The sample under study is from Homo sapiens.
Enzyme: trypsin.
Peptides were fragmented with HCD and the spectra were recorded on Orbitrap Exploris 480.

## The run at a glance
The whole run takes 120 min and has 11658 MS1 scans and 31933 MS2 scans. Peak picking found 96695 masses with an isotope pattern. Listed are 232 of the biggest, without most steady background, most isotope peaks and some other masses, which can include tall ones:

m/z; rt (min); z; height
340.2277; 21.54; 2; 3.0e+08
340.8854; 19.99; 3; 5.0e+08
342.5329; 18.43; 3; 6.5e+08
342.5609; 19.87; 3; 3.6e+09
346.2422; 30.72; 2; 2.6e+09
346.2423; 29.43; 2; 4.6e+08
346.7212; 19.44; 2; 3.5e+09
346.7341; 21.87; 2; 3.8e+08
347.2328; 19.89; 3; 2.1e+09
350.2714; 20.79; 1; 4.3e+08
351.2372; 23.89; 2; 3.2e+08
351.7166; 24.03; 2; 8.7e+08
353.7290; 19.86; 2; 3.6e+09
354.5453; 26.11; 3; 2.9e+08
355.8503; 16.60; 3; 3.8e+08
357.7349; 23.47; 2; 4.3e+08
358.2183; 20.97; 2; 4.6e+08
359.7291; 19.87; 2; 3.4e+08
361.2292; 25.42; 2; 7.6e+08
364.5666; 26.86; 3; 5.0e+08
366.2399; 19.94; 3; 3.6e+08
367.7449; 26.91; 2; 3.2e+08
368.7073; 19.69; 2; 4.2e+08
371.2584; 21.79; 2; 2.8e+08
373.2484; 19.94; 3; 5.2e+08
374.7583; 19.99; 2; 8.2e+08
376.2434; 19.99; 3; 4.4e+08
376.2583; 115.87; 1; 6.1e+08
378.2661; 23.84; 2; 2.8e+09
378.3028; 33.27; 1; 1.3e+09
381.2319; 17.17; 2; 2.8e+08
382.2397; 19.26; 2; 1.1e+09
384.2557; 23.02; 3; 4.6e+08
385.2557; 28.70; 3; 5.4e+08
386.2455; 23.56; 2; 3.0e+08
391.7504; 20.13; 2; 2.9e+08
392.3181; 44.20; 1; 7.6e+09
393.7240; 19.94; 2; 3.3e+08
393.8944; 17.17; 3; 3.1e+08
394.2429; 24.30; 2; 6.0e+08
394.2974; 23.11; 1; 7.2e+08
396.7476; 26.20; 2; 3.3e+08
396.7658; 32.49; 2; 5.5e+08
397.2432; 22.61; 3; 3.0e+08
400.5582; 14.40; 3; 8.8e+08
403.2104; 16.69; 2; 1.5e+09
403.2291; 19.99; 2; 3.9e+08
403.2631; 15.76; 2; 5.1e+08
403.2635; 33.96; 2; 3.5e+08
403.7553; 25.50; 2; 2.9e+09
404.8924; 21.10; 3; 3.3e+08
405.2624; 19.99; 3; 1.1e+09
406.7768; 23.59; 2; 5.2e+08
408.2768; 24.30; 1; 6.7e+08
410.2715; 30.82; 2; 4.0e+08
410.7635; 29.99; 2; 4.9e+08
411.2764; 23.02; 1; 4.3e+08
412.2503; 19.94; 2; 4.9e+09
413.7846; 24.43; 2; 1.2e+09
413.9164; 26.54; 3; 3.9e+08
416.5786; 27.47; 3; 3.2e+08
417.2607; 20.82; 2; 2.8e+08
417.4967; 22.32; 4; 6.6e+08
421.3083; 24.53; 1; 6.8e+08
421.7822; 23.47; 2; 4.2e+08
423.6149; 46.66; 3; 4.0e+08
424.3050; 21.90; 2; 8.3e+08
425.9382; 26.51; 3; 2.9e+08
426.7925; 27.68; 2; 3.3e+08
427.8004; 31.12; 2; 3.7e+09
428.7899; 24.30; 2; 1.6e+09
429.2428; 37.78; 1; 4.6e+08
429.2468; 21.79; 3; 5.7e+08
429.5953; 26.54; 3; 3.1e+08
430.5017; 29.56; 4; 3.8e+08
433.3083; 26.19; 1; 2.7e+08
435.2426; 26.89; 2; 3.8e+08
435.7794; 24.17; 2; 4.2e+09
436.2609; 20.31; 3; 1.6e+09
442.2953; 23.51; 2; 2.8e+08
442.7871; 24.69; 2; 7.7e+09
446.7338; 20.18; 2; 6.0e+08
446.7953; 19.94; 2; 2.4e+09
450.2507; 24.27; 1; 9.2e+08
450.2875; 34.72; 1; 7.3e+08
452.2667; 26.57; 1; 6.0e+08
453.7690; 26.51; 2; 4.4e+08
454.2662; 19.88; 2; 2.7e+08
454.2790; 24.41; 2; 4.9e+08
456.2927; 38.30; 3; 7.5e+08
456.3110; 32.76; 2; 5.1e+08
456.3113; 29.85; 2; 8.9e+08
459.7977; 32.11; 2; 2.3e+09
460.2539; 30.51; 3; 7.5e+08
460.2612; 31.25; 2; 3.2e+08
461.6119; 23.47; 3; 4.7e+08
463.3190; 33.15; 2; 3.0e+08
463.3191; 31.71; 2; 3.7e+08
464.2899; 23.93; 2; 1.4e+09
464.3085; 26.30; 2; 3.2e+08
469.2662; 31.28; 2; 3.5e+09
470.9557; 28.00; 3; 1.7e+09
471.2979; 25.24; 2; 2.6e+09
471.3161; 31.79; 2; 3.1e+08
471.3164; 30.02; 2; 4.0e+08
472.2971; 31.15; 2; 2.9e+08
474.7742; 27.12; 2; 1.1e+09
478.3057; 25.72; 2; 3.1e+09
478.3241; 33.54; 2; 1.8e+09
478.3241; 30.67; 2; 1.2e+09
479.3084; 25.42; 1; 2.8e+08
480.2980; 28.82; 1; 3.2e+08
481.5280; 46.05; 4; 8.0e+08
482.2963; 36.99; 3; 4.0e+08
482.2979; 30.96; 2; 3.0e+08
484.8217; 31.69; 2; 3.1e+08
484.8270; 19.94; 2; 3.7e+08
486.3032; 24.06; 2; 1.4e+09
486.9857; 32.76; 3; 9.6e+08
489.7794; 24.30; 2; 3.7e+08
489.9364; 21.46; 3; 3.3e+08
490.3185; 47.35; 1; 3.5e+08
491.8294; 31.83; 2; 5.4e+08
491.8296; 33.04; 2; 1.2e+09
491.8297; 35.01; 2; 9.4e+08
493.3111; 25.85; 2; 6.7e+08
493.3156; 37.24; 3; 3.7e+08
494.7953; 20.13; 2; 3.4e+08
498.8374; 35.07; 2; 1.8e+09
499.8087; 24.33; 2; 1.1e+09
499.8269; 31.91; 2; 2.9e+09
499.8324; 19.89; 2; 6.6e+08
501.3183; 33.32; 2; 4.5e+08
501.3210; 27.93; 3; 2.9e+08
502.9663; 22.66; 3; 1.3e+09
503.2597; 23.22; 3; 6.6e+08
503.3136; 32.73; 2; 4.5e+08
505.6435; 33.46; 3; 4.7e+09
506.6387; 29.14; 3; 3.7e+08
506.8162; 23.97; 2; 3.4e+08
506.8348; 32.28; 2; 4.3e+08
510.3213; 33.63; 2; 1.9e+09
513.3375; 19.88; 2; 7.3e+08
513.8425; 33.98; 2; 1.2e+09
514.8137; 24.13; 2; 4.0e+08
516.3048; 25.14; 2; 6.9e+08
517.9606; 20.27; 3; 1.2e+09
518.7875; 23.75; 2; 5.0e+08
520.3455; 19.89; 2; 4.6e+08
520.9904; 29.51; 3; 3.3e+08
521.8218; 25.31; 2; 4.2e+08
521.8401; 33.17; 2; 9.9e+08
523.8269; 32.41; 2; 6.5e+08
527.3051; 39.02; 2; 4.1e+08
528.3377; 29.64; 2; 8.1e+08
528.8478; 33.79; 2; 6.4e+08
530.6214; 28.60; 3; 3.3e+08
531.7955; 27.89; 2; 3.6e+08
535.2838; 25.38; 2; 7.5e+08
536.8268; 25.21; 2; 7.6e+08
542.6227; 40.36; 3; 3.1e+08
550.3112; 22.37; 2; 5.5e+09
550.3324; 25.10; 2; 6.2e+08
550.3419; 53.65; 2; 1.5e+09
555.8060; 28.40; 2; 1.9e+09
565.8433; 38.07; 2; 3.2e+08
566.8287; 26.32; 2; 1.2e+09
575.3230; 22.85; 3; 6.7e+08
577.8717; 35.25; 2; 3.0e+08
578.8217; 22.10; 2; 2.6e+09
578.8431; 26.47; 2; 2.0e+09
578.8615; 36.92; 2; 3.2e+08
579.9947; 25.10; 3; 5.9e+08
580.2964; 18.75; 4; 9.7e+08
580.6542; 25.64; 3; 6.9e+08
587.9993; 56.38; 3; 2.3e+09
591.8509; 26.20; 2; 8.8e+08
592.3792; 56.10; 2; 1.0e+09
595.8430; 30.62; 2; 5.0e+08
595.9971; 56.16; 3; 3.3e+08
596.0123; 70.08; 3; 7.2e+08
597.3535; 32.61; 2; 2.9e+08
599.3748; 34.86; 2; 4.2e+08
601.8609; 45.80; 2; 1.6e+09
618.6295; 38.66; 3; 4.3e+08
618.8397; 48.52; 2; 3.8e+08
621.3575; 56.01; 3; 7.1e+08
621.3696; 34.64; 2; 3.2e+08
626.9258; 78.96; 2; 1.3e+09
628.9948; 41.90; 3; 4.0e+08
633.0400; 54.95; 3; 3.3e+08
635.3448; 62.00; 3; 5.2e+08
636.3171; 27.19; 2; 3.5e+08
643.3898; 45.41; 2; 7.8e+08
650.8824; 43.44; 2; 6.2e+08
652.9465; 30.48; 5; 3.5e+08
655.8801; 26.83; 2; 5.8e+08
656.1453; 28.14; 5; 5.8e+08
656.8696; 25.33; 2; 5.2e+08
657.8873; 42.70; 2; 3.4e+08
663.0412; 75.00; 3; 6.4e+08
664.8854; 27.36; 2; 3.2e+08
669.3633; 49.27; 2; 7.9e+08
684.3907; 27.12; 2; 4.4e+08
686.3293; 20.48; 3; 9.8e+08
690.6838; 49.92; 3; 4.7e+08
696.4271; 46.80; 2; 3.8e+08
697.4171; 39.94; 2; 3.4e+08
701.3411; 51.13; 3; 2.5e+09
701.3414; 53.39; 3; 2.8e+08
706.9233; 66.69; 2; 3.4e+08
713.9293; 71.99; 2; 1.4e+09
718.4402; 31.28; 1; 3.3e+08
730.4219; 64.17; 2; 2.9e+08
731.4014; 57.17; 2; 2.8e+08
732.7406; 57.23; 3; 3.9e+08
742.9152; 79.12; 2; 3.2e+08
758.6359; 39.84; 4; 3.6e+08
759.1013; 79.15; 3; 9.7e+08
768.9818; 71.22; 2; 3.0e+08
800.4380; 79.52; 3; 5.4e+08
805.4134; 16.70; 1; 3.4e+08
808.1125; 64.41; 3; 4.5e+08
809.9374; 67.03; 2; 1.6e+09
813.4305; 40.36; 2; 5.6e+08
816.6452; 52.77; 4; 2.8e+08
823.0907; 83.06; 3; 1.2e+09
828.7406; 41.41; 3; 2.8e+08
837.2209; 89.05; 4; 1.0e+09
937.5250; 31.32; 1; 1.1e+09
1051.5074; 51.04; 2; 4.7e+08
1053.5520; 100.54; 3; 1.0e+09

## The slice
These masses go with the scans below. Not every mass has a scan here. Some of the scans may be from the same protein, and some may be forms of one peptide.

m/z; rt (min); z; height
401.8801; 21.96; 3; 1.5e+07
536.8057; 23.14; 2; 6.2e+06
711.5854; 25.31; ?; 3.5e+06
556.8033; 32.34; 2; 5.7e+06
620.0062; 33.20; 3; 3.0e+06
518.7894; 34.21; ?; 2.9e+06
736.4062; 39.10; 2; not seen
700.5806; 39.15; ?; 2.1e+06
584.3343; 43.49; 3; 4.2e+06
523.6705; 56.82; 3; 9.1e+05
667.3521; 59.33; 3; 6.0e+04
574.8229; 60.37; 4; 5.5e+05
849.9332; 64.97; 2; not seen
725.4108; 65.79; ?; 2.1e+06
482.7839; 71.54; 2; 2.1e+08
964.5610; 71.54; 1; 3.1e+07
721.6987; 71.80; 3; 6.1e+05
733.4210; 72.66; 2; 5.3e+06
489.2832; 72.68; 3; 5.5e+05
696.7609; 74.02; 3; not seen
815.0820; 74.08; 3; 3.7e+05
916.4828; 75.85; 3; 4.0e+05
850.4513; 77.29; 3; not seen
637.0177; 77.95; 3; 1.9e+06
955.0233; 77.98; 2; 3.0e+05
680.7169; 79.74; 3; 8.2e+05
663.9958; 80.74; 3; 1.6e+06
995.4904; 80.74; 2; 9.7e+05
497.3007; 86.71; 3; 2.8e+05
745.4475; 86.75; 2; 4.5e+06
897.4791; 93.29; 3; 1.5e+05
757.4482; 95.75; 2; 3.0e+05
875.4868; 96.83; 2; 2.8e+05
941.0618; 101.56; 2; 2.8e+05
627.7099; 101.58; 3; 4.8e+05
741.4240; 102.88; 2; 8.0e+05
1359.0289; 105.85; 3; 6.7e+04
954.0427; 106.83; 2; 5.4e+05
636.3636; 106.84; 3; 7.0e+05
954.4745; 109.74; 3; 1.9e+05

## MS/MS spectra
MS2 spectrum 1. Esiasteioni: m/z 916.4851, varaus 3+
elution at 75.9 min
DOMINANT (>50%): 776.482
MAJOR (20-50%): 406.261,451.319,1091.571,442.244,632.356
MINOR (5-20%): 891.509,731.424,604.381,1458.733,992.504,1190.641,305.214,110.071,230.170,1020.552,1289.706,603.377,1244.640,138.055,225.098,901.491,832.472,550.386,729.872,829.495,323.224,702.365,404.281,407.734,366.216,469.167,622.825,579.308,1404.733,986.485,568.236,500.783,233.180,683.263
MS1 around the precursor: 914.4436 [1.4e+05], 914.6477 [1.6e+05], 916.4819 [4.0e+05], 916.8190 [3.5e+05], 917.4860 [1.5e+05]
Peak assignments: 451.319 is y1, 550.386 is y2, 776.482 is y4, 891.509 is y5, 1020.552 is y6, 579.308 is y7^2+, 1244.640 is y8, 622.825 is y8^2+, 1458.733 is y10, 729.872 is y10^2+, 406.261 is b1, 632.356 is b3, 731.424 is b4, 832.472 is b5, 992.504 is b6, 1091.571 is b7, 1190.641 is b8, 1289.706 is b9, 1404.733 is b10, 986.485 is b15^2+, 225.098 is internal SH, 469.167 is internal SHED, 110.071 is immonium H, 305.214 is intact tag
Rank 1: [TMTpro]-TPEVTC[Carbamidomethyl]VVVDVSHEDPEVK[TMTpro], probability 99%
Source protein: Immunoglobulin gamma-1 heavy chain (P0DOX5) (or a close relative)

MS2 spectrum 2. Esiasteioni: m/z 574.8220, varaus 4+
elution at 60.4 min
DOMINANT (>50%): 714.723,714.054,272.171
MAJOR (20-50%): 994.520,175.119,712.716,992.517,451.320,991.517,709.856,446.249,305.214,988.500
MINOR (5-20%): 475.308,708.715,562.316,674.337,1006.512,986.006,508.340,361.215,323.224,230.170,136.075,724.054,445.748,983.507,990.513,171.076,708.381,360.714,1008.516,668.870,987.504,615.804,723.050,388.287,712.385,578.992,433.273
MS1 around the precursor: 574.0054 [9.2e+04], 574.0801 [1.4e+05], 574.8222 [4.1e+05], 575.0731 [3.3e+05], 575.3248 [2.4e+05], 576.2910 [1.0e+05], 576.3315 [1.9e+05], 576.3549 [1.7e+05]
Peak assignments: 175.119 is y1, 475.308 is y6^2+, 668.870 is y9^2+, 446.249 is y9^3+, 578.992 is y12^3+, 433.273 is b1, 562.316 is b2, 674.337 is b8^2+, 709.856 is b9^2+, 305.214 is intact tag
Rank 1: [TMTpro]-QELEREEEALASK[TMTpro]R, probability 90%
Source protein: Smoothelin (SMTN, P53814)

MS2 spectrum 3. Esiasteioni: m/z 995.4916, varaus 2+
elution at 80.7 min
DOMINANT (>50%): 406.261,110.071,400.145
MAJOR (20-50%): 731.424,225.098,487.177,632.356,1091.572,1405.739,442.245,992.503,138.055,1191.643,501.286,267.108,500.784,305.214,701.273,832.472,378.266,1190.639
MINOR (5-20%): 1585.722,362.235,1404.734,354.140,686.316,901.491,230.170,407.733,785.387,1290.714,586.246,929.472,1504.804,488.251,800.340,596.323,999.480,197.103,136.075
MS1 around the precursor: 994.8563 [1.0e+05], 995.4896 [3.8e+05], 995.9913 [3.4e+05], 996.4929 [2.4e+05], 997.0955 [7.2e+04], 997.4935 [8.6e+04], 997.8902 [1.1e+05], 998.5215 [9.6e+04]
Relative to scan 1, this peptide measures about 757.46 Da lighter. Shared peaks include scan 1's b1, b3, b4, b5, b6, b7, b8 and b10. Moved by the same mass: that scan's y8 to 487.177 (y4 here), y10 to 701.273 (y6 here).
Peak assignments: 400.145 is y3, 487.177 is y4, 586.246 is y5, 701.273 is y6, 800.340 is y7, 406.261 is b1, 632.356 is b3, 731.424 is b4, 832.472 is b5, 992.503 is b6, 1091.572 is b7, 1190.639 is b8, 1404.734 is b10, 378.266 is a1, 197.103 is internal SH-CO, 225.098 is internal SH, 267.108 is internal HE, 354.140 is internal SHE, 686.316 is internal PEVTC[Carbamidomethyl]V, 110.071 is immonium H, 305.214 is intact tag, 1191.643 is b8 isotope, 1405.739 is b10 isotope
Rank 1: [TMTpro]-TPEVTC[Carbamidomethyl]VVVDVSHED, probability 99%
Source protein: Immunoglobulin gamma-1 heavy chain (P0DOX5) (or a close relative)

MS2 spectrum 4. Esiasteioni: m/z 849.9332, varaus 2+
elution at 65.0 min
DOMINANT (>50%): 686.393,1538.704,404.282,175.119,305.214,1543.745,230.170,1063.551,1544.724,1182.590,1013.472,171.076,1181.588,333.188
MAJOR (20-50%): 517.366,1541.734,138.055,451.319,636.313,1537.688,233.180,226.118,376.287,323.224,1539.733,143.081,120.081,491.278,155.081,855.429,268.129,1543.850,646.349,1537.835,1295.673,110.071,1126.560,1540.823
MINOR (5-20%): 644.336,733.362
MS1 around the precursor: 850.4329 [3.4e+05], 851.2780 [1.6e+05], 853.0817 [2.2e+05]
Peak assignments: 175.119 is y1, 686.393 is y6, 1063.551 is y9, 636.313 is b3, 1013.472 is b6, 1126.560 is b7, 305.214 is intact tag
Rank 1: [TMTpro]-SEDYVDIVQGNR, probability 90%
Source protein: Procollagen-lysine,2-oxoglutarate 5-dioxygenase 2 (PLOD2, O00469)

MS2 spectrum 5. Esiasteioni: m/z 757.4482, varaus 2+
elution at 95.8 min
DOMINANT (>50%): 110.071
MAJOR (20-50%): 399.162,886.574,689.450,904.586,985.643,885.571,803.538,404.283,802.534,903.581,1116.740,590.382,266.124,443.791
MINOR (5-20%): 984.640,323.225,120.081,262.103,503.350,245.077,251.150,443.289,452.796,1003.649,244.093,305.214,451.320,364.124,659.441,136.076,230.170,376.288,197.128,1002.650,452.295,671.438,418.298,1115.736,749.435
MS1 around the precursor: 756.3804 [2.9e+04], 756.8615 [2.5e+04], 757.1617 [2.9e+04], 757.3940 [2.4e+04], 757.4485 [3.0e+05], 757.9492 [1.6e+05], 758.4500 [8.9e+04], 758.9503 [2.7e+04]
Peak assignments: 262.103 is y2, 399.162 is y3, 404.283 is b1, 503.350 is b2, 590.382 is b3, 689.450 is b4, 802.534 is b5, 903.581 is b6, 1002.650 is b7, 1115.736 is b8, 244.093 is y2-H2O, 245.077 is y2-NH3, 671.438 is b4-H2O, 885.571 is b6-H2O, 984.640 is b7-H2O, 376.288 is a1, 251.150 is internal LH, 266.124 is internal HQ, 110.071 is immonium H, 305.214 is intact tag
Rank 1: [TMTpro]-VVSVLTVLHQD, probability 99%
Source protein: Immunoglobulin gamma-1 heavy chain (P0DOX5) (or a close relative)

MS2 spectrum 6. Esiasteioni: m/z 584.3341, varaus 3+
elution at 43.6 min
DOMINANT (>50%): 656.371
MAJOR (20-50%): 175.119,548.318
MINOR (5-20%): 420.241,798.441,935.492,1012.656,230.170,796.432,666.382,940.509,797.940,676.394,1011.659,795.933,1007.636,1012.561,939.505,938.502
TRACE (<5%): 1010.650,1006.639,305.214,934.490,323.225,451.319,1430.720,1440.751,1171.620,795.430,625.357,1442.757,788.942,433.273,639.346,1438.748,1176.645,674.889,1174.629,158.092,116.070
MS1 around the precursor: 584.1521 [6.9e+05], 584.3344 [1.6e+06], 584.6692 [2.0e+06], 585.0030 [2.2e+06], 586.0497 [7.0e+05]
Peak assignments: 175.119 is y1, 656.371 is y6, 666.382 is y9^2+, 420.241 is b1, 548.318 is b4^2+, 625.357 is b6^2+, 674.889 is b7^2+, 788.942 is b9^2+, 158.092 is y1-NH3, 639.346 is y6-NH3, 676.394 is internal QK[TMTpro]D, 305.214 is intact tag
Rank 1: [TMTpro]-N[Deamidated]QK[TMTpro]DPGVLDR, probability 98%
Source protein: Protein S100-A11 (S100A11, P31949)

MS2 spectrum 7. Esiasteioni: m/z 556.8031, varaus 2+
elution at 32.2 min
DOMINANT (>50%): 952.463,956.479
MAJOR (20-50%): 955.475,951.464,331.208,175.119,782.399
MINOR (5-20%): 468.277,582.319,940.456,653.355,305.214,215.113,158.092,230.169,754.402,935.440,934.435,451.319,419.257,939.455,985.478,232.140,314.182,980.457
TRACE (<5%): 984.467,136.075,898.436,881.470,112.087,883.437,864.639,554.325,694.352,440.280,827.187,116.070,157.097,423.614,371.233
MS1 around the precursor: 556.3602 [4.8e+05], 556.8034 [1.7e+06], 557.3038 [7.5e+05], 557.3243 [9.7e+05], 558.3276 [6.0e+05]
Peak assignments: 175.119 is y1, 232.140 is y2, 331.208 is y3, 694.352 is y6, 419.257 is b1, 582.319 is b2, 653.355 is b3, 782.399 is b4, 881.470 is b5, 158.092 is y1-NH3, 215.113 is y2-NH3, 314.182 is y3-NH3, 554.325 is a2, 754.402 is a4, 112.087 is immonium R-NH3, 136.075 is immonium Y, 305.214 is intact tag
Rank 1: [TMTpro]-NYAEVGR, probability 99%
Source protein: Haptoglobin-related protein (HPR, P00739)

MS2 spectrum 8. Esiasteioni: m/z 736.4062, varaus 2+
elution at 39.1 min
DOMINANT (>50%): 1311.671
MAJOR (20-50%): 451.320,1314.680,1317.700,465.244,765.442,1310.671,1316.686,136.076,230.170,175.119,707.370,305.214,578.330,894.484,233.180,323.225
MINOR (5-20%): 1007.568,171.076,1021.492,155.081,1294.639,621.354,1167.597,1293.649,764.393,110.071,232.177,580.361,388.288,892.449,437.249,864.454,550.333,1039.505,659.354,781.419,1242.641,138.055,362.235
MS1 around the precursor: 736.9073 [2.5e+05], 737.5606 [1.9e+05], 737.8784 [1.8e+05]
Peak assignments: 451.320 is y1, 580.361 is y2, 765.442 is y4, 894.484 is y5, 1007.568 is y6, 465.244 is b1, 578.330 is b2, 707.370 is b3, 764.393 is b4, 892.449 is b5, 1021.492 is b6, 437.249 is a1, 550.333 is a2, 864.454 is a5, 305.214 is intact tag
Rank 1: [TMTpro]-C[Carbamidomethyl]IEGQEK[TMTpro], probability 99%
Source protein: Coagulation factor XIII B chain (F13B, P05160)

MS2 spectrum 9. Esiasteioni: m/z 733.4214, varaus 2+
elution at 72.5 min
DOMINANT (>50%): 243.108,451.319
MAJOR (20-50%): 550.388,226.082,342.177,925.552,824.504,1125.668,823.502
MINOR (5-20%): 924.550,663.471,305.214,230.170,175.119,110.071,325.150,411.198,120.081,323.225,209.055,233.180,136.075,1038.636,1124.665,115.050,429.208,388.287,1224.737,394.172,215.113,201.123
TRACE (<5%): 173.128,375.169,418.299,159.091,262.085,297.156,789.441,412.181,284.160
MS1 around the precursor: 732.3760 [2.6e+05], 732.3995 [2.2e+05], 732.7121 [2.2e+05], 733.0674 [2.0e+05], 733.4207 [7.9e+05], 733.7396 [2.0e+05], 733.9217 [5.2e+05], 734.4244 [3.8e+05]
Peak assignments: 451.319 is y1, 550.388 is y2, 663.471 is y3, 823.502 is y4, 924.550 is y5, 1124.665 is y7, 243.108 is b2, 342.177 is b3, 429.208 is b4, 226.082 is b2-NH3, 325.150 is b3-NH3, 411.198 is b4-H2O, 412.181 is b4-NH3, 215.113 is a2, 173.128 is internal SL-CO, 201.123 is internal SL, 262.085 is internal TC[Carbamidomethyl], 375.169 is internal LTC[Carbamidomethyl], 305.214 is intact tag
Rank 1: NQVSLTC[Carbamidomethyl]LVK[TMTpro], probability 99%
Source protein: Immunoglobulin gamma-1 heavy chain (P0DOX5) (or a close relative)

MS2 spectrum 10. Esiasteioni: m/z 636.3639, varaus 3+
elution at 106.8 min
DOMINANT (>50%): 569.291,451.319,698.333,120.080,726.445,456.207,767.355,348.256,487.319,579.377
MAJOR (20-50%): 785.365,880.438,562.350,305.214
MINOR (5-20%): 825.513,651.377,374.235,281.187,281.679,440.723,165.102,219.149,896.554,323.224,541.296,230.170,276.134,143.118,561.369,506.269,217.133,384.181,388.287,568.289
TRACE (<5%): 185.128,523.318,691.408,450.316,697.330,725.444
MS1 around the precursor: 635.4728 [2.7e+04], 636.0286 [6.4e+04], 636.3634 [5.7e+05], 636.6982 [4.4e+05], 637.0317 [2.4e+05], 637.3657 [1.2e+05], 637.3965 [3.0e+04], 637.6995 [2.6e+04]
Peak assignments: 451.319 is y1, 579.377 is y2, 726.445 is y3, 825.513 is y4, 896.554 is y5, 456.207 is b1, 569.291 is b2, 698.333 is b3, 785.365 is b4, 561.369 is y2-H2O, 562.350 is y2-NH3, 281.679 is y2-NH3^2+, 767.355 is b4-H2O, 880.438 is b5-H2O, 541.296 is a2, 185.128 is internal IA, 276.134 is internal FQ, 120.080 is immonium F, 305.214 is intact tag
Rank 1: [TMTpro]-C[Trioxidation]IESLIAVFQK[TMTpro], probability 90%
Source protein: Protein S100-A11 (S100A11, P31949)

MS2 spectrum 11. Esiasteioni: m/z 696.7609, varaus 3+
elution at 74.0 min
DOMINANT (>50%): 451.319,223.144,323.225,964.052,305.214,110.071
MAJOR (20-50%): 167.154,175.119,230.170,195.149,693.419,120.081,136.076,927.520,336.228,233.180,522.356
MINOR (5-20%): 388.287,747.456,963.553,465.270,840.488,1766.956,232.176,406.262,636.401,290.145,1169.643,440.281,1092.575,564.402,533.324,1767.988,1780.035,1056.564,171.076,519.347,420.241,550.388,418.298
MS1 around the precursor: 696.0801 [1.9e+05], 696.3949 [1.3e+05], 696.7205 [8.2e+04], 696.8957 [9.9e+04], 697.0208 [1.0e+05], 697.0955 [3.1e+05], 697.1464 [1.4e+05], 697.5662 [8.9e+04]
Peak assignments: 451.319 is y1, 564.402 is y2, 406.262 is b1, 519.347 is b2, 747.456 is b4, 1092.575 is b7, 305.214 is intact tag
Rank 1: [TMTpro]-TLLDTEDK[TMTpro]LK[TMTpro], probability 90%
Source protein: CAP-Gly domain-containing linker protein 1 (CLIP1, P30622)

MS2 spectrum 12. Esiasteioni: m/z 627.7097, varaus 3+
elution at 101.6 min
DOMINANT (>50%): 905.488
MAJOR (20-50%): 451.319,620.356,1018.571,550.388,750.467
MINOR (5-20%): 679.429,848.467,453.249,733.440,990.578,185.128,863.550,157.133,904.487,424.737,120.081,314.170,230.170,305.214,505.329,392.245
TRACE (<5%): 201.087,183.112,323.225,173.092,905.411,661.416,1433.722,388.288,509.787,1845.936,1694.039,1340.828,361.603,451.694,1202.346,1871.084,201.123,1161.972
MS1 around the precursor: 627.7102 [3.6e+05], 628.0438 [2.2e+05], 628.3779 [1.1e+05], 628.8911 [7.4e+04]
Peak assignments: 451.319 is y1, 550.388 is y2, 679.429 is y3, 750.467 is y4, 863.550 is y5, 392.245 is b1, 505.329 is b2, 620.356 is b3, 733.440 is b4, 848.467 is b5, 905.488 is b6, 1018.571 is b7, 661.416 is y3-H2O, 990.578 is a7, 157.133 is internal IA-CO, 173.092 is internal AE-CO, 185.128 is internal IA, 201.087 is internal AE, 314.170 is internal IAE, 305.214 is intact tag
Rank 1: [TMTpro]-SLDLDGIIAEVK[TMTpro], probability 99%
Source protein: Keratin, type II cytoskeletal 7 (KRT7, P08729) (or a close relative)

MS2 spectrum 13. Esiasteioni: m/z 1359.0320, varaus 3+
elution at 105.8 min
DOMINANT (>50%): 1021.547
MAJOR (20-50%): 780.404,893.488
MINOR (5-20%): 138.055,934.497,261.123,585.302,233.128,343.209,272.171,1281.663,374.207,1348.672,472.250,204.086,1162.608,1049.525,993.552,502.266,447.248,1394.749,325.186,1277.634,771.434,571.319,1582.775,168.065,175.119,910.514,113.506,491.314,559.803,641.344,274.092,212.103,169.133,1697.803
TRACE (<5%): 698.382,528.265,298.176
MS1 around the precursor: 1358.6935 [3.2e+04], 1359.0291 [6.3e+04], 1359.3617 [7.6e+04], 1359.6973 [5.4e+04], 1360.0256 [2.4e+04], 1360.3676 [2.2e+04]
Peak assignments: 175.119 is y1, 272.171 is y2, 343.209 is y3, 472.250 is y4, 571.319 is y5, 771.434 is y7, 934.497 is y8, 1049.525 is y9, 1162.608 is y10, 1277.634 is y11, 1348.672 is y12, 1582.775 is y14, 1697.803 is y15, 491.314 is b2, 780.404 is b5, 893.488 is b6, 1021.547 is b7, 1281.663 is b9, 1394.749 is b10, 993.552 is a7, 233.128 is internal PY-CO, 261.123 is internal PY, 298.176 is internal PVT, 374.207 is internal PYL, 502.266 is internal LQPY, 528.265 is internal PVTTE
Rank 1: [TMTpro]-SVSSDLQPYLQTLPVTTEIDSFADIDYSLVEAPR selected as M+1, probability 99%
Source protein: Lipopolysaccharide-binding protein (LBP, P18428)

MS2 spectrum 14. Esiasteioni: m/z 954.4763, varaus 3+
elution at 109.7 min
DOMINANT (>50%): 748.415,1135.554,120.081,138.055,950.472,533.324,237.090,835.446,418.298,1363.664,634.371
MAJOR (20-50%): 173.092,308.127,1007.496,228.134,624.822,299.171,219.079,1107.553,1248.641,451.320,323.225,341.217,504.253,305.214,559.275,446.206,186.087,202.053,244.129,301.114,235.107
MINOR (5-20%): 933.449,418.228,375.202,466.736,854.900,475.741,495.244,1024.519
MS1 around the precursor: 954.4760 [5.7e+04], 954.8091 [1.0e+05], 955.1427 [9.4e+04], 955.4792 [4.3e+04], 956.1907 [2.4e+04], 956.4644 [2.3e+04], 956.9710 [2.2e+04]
Peak assignments: 237.090 is y2, 308.127 is y3, 418.298 is b1, 533.324 is b2, 634.371 is b3, 748.415 is b4, 835.446 is b5, 950.472 is b6, 1007.496 is b7, 1135.554 is b8, 1248.641 is b9, 1363.664 is b10, 173.092 is y2-CH4SO, 219.079 is y2-H2O, 244.129 is y3-CH4SO, 933.449 is b6-NH3, 1107.553 is a8, 186.087 is internal GQ, 228.134 is internal LN, 235.107 is internal FS, 299.171 is internal GQL, 301.114 is internal DGQ, 341.217 is internal LNL, 375.202 is internal FLN, 120.081 is immonium F, 305.214 is intact tag
Rank 1: [TMTpro]-LDTNSDGQLDFSEFLNLIGGLAM[Oxidation]A, probability 99%
Source protein: Protein S100-A11 (S100A11, P31949)

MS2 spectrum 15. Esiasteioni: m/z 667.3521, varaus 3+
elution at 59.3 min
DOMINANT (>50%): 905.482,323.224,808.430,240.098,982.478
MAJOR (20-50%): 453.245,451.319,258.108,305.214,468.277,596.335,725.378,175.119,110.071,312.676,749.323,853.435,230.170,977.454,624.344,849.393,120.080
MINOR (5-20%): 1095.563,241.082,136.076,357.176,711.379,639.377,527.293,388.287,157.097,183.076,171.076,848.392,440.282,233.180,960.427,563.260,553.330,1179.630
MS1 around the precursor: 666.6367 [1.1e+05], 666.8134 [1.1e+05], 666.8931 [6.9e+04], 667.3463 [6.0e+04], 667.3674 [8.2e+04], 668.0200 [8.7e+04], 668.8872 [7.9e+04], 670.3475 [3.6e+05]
Peak assignments: 175.119 is y1, 527.293 is y5, 624.344 is y6, 312.676 is y6^2+, 711.379 is y7, 808.430 is y8, 905.482 is y9, 453.245 is y9^2+, 468.277 is b1, 596.335 is b2, 725.378 is b3, 853.435 is b4, 982.478 is b5, 1095.563 is b6, 440.282 is a1, 240.098 is internal QE-H2O, 258.108 is internal QE, 136.076 is immonium Y, 305.214 is intact tag
Rank 1: [TMTpro]-YQEQELPPSPPSAPR, probability 99%
Source protein: Ras-related protein R-Ras (RRAS, P10301)

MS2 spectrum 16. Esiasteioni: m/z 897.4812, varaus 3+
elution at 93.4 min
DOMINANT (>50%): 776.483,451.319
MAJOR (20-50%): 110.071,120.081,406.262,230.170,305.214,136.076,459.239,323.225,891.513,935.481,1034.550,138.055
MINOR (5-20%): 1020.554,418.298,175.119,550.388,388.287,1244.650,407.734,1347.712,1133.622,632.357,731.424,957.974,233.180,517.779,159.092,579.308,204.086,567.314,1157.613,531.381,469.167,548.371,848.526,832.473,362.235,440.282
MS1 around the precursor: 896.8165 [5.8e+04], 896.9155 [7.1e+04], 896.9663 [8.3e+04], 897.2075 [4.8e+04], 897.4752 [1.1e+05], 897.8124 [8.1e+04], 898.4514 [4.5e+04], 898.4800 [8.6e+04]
Compared with scan 1, this peptide measures about 57.01 Da lighter. Shared peaks include that scan's b5, y1, y2, y4, y5, y6, y7^2+ and y8. Moved by the same mass, divided by the ion's charge: that scan's b6 to 935.481, b7 to 1034.550, b8 to 1133.622, b10 to 1347.712, b15^2+ to 957.974.
Peak assignments: 451.319 is y1, 550.388 is y2, 776.483 is y4, 891.513 is y5, 1020.554 is y6, 1157.613 is y7, 579.308 is y7^2+, 1244.650 is y8, 406.262 is b1, 632.357 is b3, 731.424 is b4, 832.473 is b5, 935.481 is b6, 1034.550 is b7, 1133.622 is b8, 1347.712 is b10, 957.974 is b15^2+, 469.167 is internal SHED, 110.071 is immonium H, 305.214 is intact tag
Rank 1: [TMTpro]-TPEVTCVVVDVSHEDPEVK[TMTpro], probability 90%
Source protein: Immunoglobulin gamma-1 heavy chain (P0DOX5) (or a close relative)

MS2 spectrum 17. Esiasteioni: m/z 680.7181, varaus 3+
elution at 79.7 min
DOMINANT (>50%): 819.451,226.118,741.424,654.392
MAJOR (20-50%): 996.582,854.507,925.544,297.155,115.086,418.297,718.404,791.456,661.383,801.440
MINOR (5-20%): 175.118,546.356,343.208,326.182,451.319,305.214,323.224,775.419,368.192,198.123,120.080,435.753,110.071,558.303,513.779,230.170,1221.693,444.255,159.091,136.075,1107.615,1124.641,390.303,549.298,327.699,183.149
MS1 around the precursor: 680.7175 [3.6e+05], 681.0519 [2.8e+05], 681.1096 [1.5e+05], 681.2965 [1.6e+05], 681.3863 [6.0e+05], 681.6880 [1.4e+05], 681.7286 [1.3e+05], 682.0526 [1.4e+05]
Peak assignments: 175.118 is y1, 343.208 is y3, 444.255 is y4, 654.392 is y6, 327.699 is y6^2+, 741.424 is y7, 854.507 is y8, 925.544 is y9, 996.582 is y10, 1124.641 is y11, 1221.693 is y12, 418.297 is b1, 546.356 is b2, 661.383 is b3, 718.404 is b4, 819.451 is b5, 326.182 is y3-NH3, 1107.615 is y11-NH3, 801.440 is b5-H2O, 390.303 is a1, 791.456 is a5, 198.123 is internal PQ-CO, 226.118 is internal PQ, 297.155 is internal PQA, 368.192 is internal PQAA, 305.214 is intact tag
Rank 1: [TMTpro]-LQDGTPQAALSPLTPAR, probability 99%
Source protein: Smoothelin (SMTN, P53814)

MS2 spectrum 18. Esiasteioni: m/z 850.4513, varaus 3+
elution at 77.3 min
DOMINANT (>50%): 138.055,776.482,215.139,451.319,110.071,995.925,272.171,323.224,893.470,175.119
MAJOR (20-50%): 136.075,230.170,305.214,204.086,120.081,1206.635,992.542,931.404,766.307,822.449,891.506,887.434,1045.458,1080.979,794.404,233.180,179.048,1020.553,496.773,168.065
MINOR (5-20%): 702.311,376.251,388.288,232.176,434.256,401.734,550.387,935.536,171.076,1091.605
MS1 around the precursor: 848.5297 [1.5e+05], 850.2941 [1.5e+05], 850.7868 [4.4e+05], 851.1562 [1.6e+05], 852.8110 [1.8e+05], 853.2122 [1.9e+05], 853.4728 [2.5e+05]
Relative to scan 16, this peptide measures about 141.09 Da lighter. Shared peaks include scan 16's y1, y2, y4, y5 and y6. Moved by the same mass, divided by the ion's charge: scan 16's b6 to 794.404 (b4 here), b7 to 893.470 (b5 here), b8 to 992.542 (b6 here), b10 to 1206.635 (b8 here), b15^2+ to 887.434 (b13^2+ here).
Peak assignments: 451.319 is y1, 550.387 is y2, 776.482 is y4, 891.506 is y5, 1020.553 is y6, 434.256 is b1, 794.404 is b4, 893.470 is b5, 992.542 is b6, 1091.605 is b7, 1206.635 is b8, 887.434 is b13^2+, 110.071 is immonium H, 305.214 is intact tag
Rank 1: [TMTpro]-EVTC[Carbamidomethyl]VVVDVSHEDPEVK[TMTpro], probability 99%
Source protein: Immunoglobulin gamma-1 heavy chain (P0DOX5) (or a close relative)

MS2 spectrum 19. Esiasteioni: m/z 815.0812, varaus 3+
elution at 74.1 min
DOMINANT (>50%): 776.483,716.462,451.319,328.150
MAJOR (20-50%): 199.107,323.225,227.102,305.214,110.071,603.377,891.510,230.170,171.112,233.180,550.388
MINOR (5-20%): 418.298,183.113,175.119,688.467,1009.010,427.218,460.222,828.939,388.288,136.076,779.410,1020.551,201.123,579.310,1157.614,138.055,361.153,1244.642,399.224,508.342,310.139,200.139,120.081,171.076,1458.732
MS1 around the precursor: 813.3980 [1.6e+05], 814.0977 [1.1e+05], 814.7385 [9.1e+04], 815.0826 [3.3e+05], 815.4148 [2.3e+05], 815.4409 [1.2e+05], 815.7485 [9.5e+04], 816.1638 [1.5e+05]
Compared with scan 16, the neutral mass is about 247.20 Da lighter. Shared peaks include scan 16's y1, y2, y4, y5, y6, y7, y7^2+ and y8.
Peak assignments: 451.319 is y1, 550.388 is y2, 776.483 is y4, 891.510 is y5, 1020.551 is y6, 1157.614 is y7, 579.310 is y7^2+, 1244.642 is y8, 1458.732 is y10, 779.410 is y11^2+, 828.939 is y12^2+, 1009.010 is y15^2+, 199.107 is b2, 328.150 is b3, 427.218 is b4, 310.139 is b3-H2O, 171.112 is a2, 399.224 is a4, 183.113 is internal VT-H2O, 201.123 is internal VT, 227.102 is internal PE, 361.153 is internal VTC[Carbamidomethyl], 460.222 is internal VTC[Carbamidomethyl]V, 110.071 is immonium H, 305.214 is intact tag
Rank 1: TPEVTC[Carbamidomethyl]VVVDVSHEDPEVK[TMTpro], probability 99%
Source protein: Immunoglobulin gamma-1 heavy chain (P0DOX5) (or a close relative)

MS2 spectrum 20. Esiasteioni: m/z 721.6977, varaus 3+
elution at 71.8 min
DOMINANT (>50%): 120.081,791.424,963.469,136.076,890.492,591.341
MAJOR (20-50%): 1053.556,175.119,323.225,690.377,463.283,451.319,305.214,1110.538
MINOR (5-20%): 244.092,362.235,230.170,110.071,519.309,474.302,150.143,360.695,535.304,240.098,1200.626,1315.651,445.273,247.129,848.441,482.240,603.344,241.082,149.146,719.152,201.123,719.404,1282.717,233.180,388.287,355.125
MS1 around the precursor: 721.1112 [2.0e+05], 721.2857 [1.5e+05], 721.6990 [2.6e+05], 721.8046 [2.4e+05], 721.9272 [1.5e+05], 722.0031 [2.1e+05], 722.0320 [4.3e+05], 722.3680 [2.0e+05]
Peak assignments: 175.119 is y1, 474.302 is y4, 603.344 is y5, 690.377 is y6, 791.424 is y7, 890.492 is y8, 1053.556 is y9, 1200.626 is y10, 1315.651 is y11, 362.235 is b1, 463.283 is b2, 591.341 is b3, 848.441 is b5, 963.469 is b6, 1110.538 is b7, 445.273 is b2-H2O, 201.123 is internal VT, 244.092 is internal QD, 120.081 is immonium F, 136.076 is immonium Y, 305.214 is intact tag
Rank 1: [TMTpro]-GTQEQDFYVTSETVVR, probability 99%
Source protein: Plasma serine protease inhibitor (SERPINA5, P05154)

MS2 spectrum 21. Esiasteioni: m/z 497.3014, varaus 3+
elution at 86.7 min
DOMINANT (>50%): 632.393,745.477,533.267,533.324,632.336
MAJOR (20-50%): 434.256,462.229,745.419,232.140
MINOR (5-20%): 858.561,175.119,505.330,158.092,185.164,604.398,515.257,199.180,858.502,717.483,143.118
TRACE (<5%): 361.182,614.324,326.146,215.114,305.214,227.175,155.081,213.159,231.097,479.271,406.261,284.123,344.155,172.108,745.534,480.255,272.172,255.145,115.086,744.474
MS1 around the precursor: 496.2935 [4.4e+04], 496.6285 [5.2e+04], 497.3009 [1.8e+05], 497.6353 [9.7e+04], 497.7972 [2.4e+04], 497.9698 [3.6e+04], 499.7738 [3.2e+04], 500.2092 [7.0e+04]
Peak assignments: 175.119 is y1, 232.140 is y2, 361.182 is y3, 462.229 is y4, 533.267 is y5, 632.336 is y6, 745.419 is y7, 858.502 is y8, 434.256 is b1, 533.324 is b2, 632.393 is b3, 745.477 is b4, 858.561 is b5, 158.092 is y1-NH3, 215.114 is y2-NH3, 344.155 is y3-NH3, 515.257 is y5-H2O, 614.324 is y6-H2O, 406.261 is a1, 505.330 is a2, 604.398 is a3, 717.483 is a4, 185.164 is internal VL-CO, 199.180 is internal LL-CO, 213.159 is internal VL, 227.175 is internal LL, 231.097 is internal TE, 305.214 is intact tag
Rank 1: [TMTpro]-EVVLLVATEGR, probability 99%
Source protein: Aggrecan core protein (ACAN, P16112)

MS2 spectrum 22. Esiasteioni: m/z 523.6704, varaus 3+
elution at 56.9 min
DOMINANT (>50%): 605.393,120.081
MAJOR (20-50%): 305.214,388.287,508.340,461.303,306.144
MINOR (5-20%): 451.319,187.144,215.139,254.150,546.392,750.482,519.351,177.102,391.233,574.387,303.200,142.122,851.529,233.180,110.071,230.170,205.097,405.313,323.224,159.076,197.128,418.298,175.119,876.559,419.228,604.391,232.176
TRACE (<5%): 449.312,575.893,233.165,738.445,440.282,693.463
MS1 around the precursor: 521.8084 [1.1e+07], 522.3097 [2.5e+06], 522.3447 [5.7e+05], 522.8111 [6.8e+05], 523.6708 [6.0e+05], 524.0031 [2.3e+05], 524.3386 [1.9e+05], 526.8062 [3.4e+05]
Peak assignments: 451.319 is y1, 508.340 is y2, 605.393 is y3, 303.200 is y3^2+, 519.351 is y4^2+, 575.893 is y5^2+, 215.139 is b2, 419.228 is b4, 197.128 is b2-H2O, 254.150 is b3-H2O, 187.144 is a2, 391.233 is a4, 159.076 is internal TG, 177.102 is internal GF-CO, 205.097 is internal GF, 306.144 is internal TGF, 546.392 is internal LK[TMTpro], 693.463 is internal FLK[TMTpro], 750.482 is internal GFLK[TMTpro], 120.081 is immonium F, 305.214 is intact tag
Rank 1: ITGFLK[TMTpro]PGK[TMTpro], probability 99%
Source protein: Lipopolysaccharide-binding protein (LBP, P18428)

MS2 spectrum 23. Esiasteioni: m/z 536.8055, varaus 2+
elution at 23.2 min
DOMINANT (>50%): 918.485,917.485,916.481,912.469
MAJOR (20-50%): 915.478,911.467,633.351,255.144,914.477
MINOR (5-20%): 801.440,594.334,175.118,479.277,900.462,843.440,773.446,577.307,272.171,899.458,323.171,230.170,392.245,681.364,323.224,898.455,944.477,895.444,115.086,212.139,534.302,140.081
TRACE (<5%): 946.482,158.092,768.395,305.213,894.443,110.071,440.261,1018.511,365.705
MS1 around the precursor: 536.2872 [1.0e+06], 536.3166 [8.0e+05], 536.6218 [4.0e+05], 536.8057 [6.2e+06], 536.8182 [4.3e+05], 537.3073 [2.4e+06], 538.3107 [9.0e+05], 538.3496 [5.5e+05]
Peak assignments: 175.118 is y1, 272.171 is y2, 440.261 is y4, 594.334 is y6, 681.364 is y7, 392.245 is b1, 479.277 is b2, 633.351 is b4, 801.440 is b6, 158.092 is y1-NH3, 255.144 is y2-NH3, 577.307 is y6-NH3, 773.446 is a6, 323.171 is internal PGPA, 305.213 is intact tag
Rank 1: [TMTpro]-SSPGPAPR, probability 98%
Source protein: Transmembrane protein 245 (TMEM245, Q9H330)

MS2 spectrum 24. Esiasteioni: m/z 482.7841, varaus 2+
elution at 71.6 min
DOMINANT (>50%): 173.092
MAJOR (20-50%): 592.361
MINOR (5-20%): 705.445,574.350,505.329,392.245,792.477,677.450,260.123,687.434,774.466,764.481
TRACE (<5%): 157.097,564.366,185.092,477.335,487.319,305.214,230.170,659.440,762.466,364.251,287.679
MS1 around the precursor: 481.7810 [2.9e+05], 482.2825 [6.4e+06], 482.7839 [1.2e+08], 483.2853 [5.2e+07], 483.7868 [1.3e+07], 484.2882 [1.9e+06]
Peak assignments: 173.092 is y2, 260.123 is y3, 392.245 is b1, 505.329 is b2, 592.361 is b3, 705.445 is b4, 792.477 is b5, 487.319 is b2-H2O, 574.350 is b3-H2O, 687.434 is b4-H2O, 774.466 is b5-H2O, 364.251 is a1, 477.335 is a2, 564.366 is a3, 677.450 is a4, 764.481 is a5, 157.097 is internal SP-CO, 185.092 is internal SP, 305.214 is intact tag
Rank 1: [TMTpro]-SLSLSPG, probability 98%
Source protein: Immunoglobulin gamma-1 heavy chain (P0DOX5) (or a close relative)

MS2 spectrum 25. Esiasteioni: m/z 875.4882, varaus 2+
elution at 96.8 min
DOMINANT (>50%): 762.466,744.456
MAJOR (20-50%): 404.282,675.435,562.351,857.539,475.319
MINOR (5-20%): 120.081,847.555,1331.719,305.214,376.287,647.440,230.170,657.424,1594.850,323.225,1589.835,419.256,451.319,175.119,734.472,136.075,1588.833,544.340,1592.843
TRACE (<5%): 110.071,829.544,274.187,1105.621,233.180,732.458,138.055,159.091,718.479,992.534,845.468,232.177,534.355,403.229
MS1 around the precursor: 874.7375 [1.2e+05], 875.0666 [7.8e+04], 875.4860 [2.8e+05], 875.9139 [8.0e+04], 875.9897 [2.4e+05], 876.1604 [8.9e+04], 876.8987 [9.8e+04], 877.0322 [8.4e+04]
Peak assignments: 175.119 is y1, 274.187 is y2, 403.229 is y3, 1331.719 is y11, 419.256 is b1, 845.468 is b5, 992.534 is b6, 1105.621 is b7, 120.081 is immonium F, 305.214 is intact tag
Rank 1: [TMTpro]-NPESLFLLEEVR, probability 90%
Source protein: Unconventional myosin-If (MYO1F, O00160)

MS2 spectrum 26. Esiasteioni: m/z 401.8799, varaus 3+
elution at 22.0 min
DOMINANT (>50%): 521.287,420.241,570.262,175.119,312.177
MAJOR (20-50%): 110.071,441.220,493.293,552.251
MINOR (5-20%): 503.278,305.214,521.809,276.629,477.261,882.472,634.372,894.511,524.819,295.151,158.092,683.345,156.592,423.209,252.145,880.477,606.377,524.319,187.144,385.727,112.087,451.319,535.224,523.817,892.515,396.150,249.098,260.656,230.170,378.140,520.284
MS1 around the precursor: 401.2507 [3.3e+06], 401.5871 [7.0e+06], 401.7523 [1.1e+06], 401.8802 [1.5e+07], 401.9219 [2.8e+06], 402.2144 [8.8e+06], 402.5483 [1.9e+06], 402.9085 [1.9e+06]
Peak assignments: 175.119 is y1, 312.177 is y2, 156.592 is y2^2+, 441.220 is y3, 570.262 is y4, 683.345 is y5, 420.241 is b1, 521.287 is b2, 634.372 is b3, 158.092 is y1-NH3, 295.151 is y2-NH3, 423.209 is y3-H2O, 552.251 is y4-H2O, 276.629 is y4-H2O^2+, 503.278 is b2-H2O, 493.293 is a2, 606.377 is a3, 378.140 is internal EEH-H2O, 396.150 is internal EEH, 110.071 is immonium H, 112.087 is immonium R-NH3, 305.214 is intact tag
Rank 1: [TMTpro]-DTIEEHR, probability 99%
Source protein: Tryptophan--tRNA ligase, cytoplasmic (WARS1, P23381)

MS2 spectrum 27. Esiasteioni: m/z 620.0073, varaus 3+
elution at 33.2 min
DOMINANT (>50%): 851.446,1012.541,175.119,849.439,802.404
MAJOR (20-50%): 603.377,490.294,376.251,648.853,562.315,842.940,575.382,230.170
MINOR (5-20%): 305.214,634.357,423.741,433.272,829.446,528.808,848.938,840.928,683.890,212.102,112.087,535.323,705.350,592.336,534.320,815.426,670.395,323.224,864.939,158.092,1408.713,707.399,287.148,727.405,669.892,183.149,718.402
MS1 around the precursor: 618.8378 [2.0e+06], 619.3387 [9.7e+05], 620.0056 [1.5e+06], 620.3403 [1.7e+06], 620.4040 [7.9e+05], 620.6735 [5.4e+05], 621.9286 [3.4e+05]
Peak assignments: 175.119 is y1, 705.350 is y6, 802.404 is y7, 1012.541 is y9, 648.853 is y11^2+, 433.272 is b1, 562.315 is b2, 423.741 is b4^2+, 528.808 is b6^2+, 634.357 is b8^2+, 683.890 is b9^2+, 727.405 is b10^2+, 158.092 is y1-NH3, 1408.713 is y12-NH3, 829.446 is b4-NH3, 718.402 is b10-H2O^2+, 534.320 is a2, 212.102 is internal PN, 112.087 is immonium R-NH3, 305.214 is intact tag
Rank 1: [TMTpro]-QEQRPLPNVSTER, probability 99%
Source protein: Uncharacterized protein C1orf198 (C1orf198, Q9H425)

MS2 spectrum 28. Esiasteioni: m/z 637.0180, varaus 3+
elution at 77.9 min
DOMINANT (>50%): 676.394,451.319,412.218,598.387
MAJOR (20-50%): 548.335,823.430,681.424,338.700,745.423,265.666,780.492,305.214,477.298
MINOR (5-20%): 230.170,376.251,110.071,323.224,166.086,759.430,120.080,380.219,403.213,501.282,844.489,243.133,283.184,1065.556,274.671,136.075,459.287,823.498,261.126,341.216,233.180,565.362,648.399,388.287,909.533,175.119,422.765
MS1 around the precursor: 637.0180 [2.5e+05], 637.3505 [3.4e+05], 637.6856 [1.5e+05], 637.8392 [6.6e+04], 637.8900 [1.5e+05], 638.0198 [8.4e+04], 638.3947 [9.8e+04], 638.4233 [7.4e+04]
Peak assignments: 451.319 is y1, 598.387 is y2, 745.423 is y3, 844.489 is y4, 376.251 is b1, 477.298 is b2, 548.335 is b3, 676.394 is b4, 823.430 is b5, 1065.556 is b7, 681.424 is y3-CH4SO, 780.492 is y4-CH4SO, 909.533 is y5-CH4SO, 459.287 is b2-H2O, 759.430 is b5-CH4SO, 648.399 is a4, 243.133 is internal LE, 261.126 is internal M[Oxidation]L, 120.080 is immonium F, 305.214 is intact tag
Rank 1: [TMTpro]-ATAQM[Oxidation]LEVM[Oxidation]FK[TMTpro], probability 99%
Source protein: Lipopolysaccharide-binding protein (LBP, P18428)

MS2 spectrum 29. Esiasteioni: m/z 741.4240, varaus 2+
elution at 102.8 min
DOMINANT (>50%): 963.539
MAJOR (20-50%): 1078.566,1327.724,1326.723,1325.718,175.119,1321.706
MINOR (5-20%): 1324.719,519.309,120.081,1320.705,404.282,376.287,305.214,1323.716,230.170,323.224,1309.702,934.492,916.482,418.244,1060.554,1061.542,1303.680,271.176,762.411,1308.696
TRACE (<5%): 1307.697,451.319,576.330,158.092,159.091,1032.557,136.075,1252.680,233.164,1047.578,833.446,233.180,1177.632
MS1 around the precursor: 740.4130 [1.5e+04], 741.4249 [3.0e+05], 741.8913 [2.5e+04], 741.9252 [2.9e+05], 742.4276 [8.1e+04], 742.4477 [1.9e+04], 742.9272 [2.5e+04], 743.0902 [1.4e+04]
Peak assignments: 175.119 is y1, 963.539 is y8, 1078.566 is y9, 404.282 is b1, 519.309 is b2, 576.330 is b3, 762.411 is b4, 833.446 is b5, 934.492 is b6, 1047.578 is b7, 158.092 is y1-NH3, 271.176 is y2-NH3, 418.244 is y3-NH3, 1060.554 is y9-H2O, 1061.542 is y9-NH3, 916.482 is b6-H2O, 376.287 is a1, 120.081 is immonium F, 159.091 is immonium W, 305.214 is intact tag
Rank 1: [TMTpro]-VN[Deamidated]GWATLFLR, probability 99%
Source protein: Integrin alpha-3 (ITGA3, P26006)

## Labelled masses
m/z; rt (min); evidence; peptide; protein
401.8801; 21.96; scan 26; [TMTpro]-DTIEEHR; WARS1
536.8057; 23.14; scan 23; [TMTpro]-SSPGPAPR; TMEM245
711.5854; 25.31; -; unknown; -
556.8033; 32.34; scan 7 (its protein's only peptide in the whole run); [TMTpro]-NYAEVGR; HPR (rests on one peptide)
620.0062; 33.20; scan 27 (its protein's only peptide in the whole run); [TMTpro]-QEQRPLPNVSTER; C1orf198 (rests on one peptide)
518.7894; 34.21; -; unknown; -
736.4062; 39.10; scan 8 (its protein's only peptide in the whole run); [TMTpro]-C[Carbamidomethyl]IEGQEK[TMTpro]; F13B (rests on one peptide)
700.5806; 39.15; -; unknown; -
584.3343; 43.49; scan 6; [TMTpro]-N[Deamidated]QK[TMTpro]DPGVLDR; S100A11
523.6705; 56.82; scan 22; ITGFLK[TMTpro]PGK[TMTpro]; LBP
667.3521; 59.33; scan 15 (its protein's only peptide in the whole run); [TMTpro]-YQEQELPPSPPSAPR; RRAS (rests on one peptide)
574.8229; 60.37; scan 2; [TMTpro]-QELEREEEALASK[TMTpro]R; SMTN
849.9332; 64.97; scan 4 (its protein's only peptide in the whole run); [TMTpro]-SEDYVDIVQGNR; PLOD2 (rests on one peptide)
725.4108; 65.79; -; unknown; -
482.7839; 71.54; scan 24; [TMTpro]-SLSLSPG; Immunoglobulin gamma-1 heavy chain (P0DOX5) (or a close relative)
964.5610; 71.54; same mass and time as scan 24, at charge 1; [TMTpro]-SLSLSPG; Immunoglobulin gamma-1 heavy chain (P0DOX5) (or a close relative)
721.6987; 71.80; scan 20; [TMTpro]-GTQEQDFYVTSETVVR; SERPINA5
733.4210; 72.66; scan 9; NQVSLTC[Carbamidomethyl]LVK[TMTpro]; Immunoglobulin gamma-1 heavy chain (P0DOX5) (or a close relative)
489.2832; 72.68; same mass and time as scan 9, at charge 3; NQVSLTC[Carbamidomethyl]LVK[TMTpro]; Immunoglobulin gamma-1 heavy chain (P0DOX5) (or a close relative)
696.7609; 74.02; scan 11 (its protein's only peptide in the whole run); [TMTpro]-TLLDTEDK[TMTpro]LK[TMTpro]; CLIP1 (rests on one peptide)
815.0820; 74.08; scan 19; TPEVTC[Carbamidomethyl]VVVDVSHEDPEVK[TMTpro]; Immunoglobulin gamma-1 heavy chain (P0DOX5) (or a close relative)
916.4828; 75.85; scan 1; [TMTpro]-TPEVTC[Carbamidomethyl]VVVDVSHEDPEVK[TMTpro]; Immunoglobulin gamma-1 heavy chain (P0DOX5) (or a close relative)
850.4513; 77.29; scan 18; [TMTpro]-EVTC[Carbamidomethyl]VVVDVSHEDPEVK[TMTpro]; Immunoglobulin gamma-1 heavy chain (P0DOX5) (or a close relative)
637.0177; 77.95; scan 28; [TMTpro]-ATAQM[Oxidation]LEVM[Oxidation]FK[TMTpro]; LBP
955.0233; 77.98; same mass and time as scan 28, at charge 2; [TMTpro]-ATAQM[Oxidation]LEVM[Oxidation]FK[TMTpro]; LBP
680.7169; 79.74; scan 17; [TMTpro]-LQDGTPQAALSPLTPAR; SMTN
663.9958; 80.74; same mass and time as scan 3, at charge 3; [TMTpro]-TPEVTC[Carbamidomethyl]VVVDVSHED; Immunoglobulin gamma-1 heavy chain (P0DOX5) (or a close relative)
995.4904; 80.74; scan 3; [TMTpro]-TPEVTC[Carbamidomethyl]VVVDVSHED; Immunoglobulin gamma-1 heavy chain (P0DOX5) (or a close relative)
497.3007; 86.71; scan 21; [TMTpro]-EVVLLVATEGR; ACAN
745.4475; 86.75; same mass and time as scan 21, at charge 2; [TMTpro]-EVVLLVATEGR; ACAN
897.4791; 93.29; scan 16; [TMTpro]-TPEVTCVVVDVSHEDPEVK[TMTpro]; Immunoglobulin gamma-1 heavy chain (P0DOX5) (or a close relative)
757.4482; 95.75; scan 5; [TMTpro]-VVSVLTVLHQD; Immunoglobulin gamma-1 heavy chain (P0DOX5) (or a close relative)
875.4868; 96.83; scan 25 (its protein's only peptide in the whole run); [TMTpro]-NPESLFLLEEVR; MYO1F (rests on one peptide)
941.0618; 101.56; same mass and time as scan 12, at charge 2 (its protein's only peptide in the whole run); [TMTpro]-SLDLDGIIAEVK[TMTpro]; KRT7 (or a close relative) (rests on one peptide)
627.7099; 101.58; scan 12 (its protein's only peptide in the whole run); [TMTpro]-SLDLDGIIAEVK[TMTpro]; KRT7 (or a close relative) (rests on one peptide)
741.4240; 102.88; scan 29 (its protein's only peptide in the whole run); [TMTpro]-VN[Deamidated]GWATLFLR; ITGA3 (rests on one peptide)
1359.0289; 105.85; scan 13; [TMTpro]-SVSSDLQPYLQTLPVTTEIDSFADIDYSLVEAPR selected as M+1; LBP
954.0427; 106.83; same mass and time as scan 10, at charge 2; [TMTpro]-C[Trioxidation]IESLIAVFQK[TMTpro]; S100A11
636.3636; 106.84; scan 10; [TMTpro]-C[Trioxidation]IESLIAVFQK[TMTpro]; S100A11
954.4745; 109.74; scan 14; [TMTpro]-LDTNSDGQLDFSEFLNLIGGLAM[Oxidation]A; S100A11

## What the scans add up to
- Scans 1, 3, 5, 9, 16, 18, 19 and 24: 6 peptides of Immunoglobulin gamma-1 heavy chain (P0DOX5). These scans cover residues 258-276, 304-314, 363-372 and 442-448 of its 449 residues. Each could also come from a close relative.
- Scans 2 and 17: 2 peptides of Smoothelin (SMTN, P53814). These scans cover residues 40-53 and 347-363 of its 917 residues.
- Scans 6, 10 and 14: 3 peptides of Protein S100-A11 (S100A11, P31949). These scans cover residues 13-23, 53-62 and 67-90 of its 105 residues.
- Scans 13, 22 and 28: 3 peptides of Lipopolysaccharide-binding protein (LBP, P18428). These scans cover residues 204-248 and 398-406 of its 481 residues.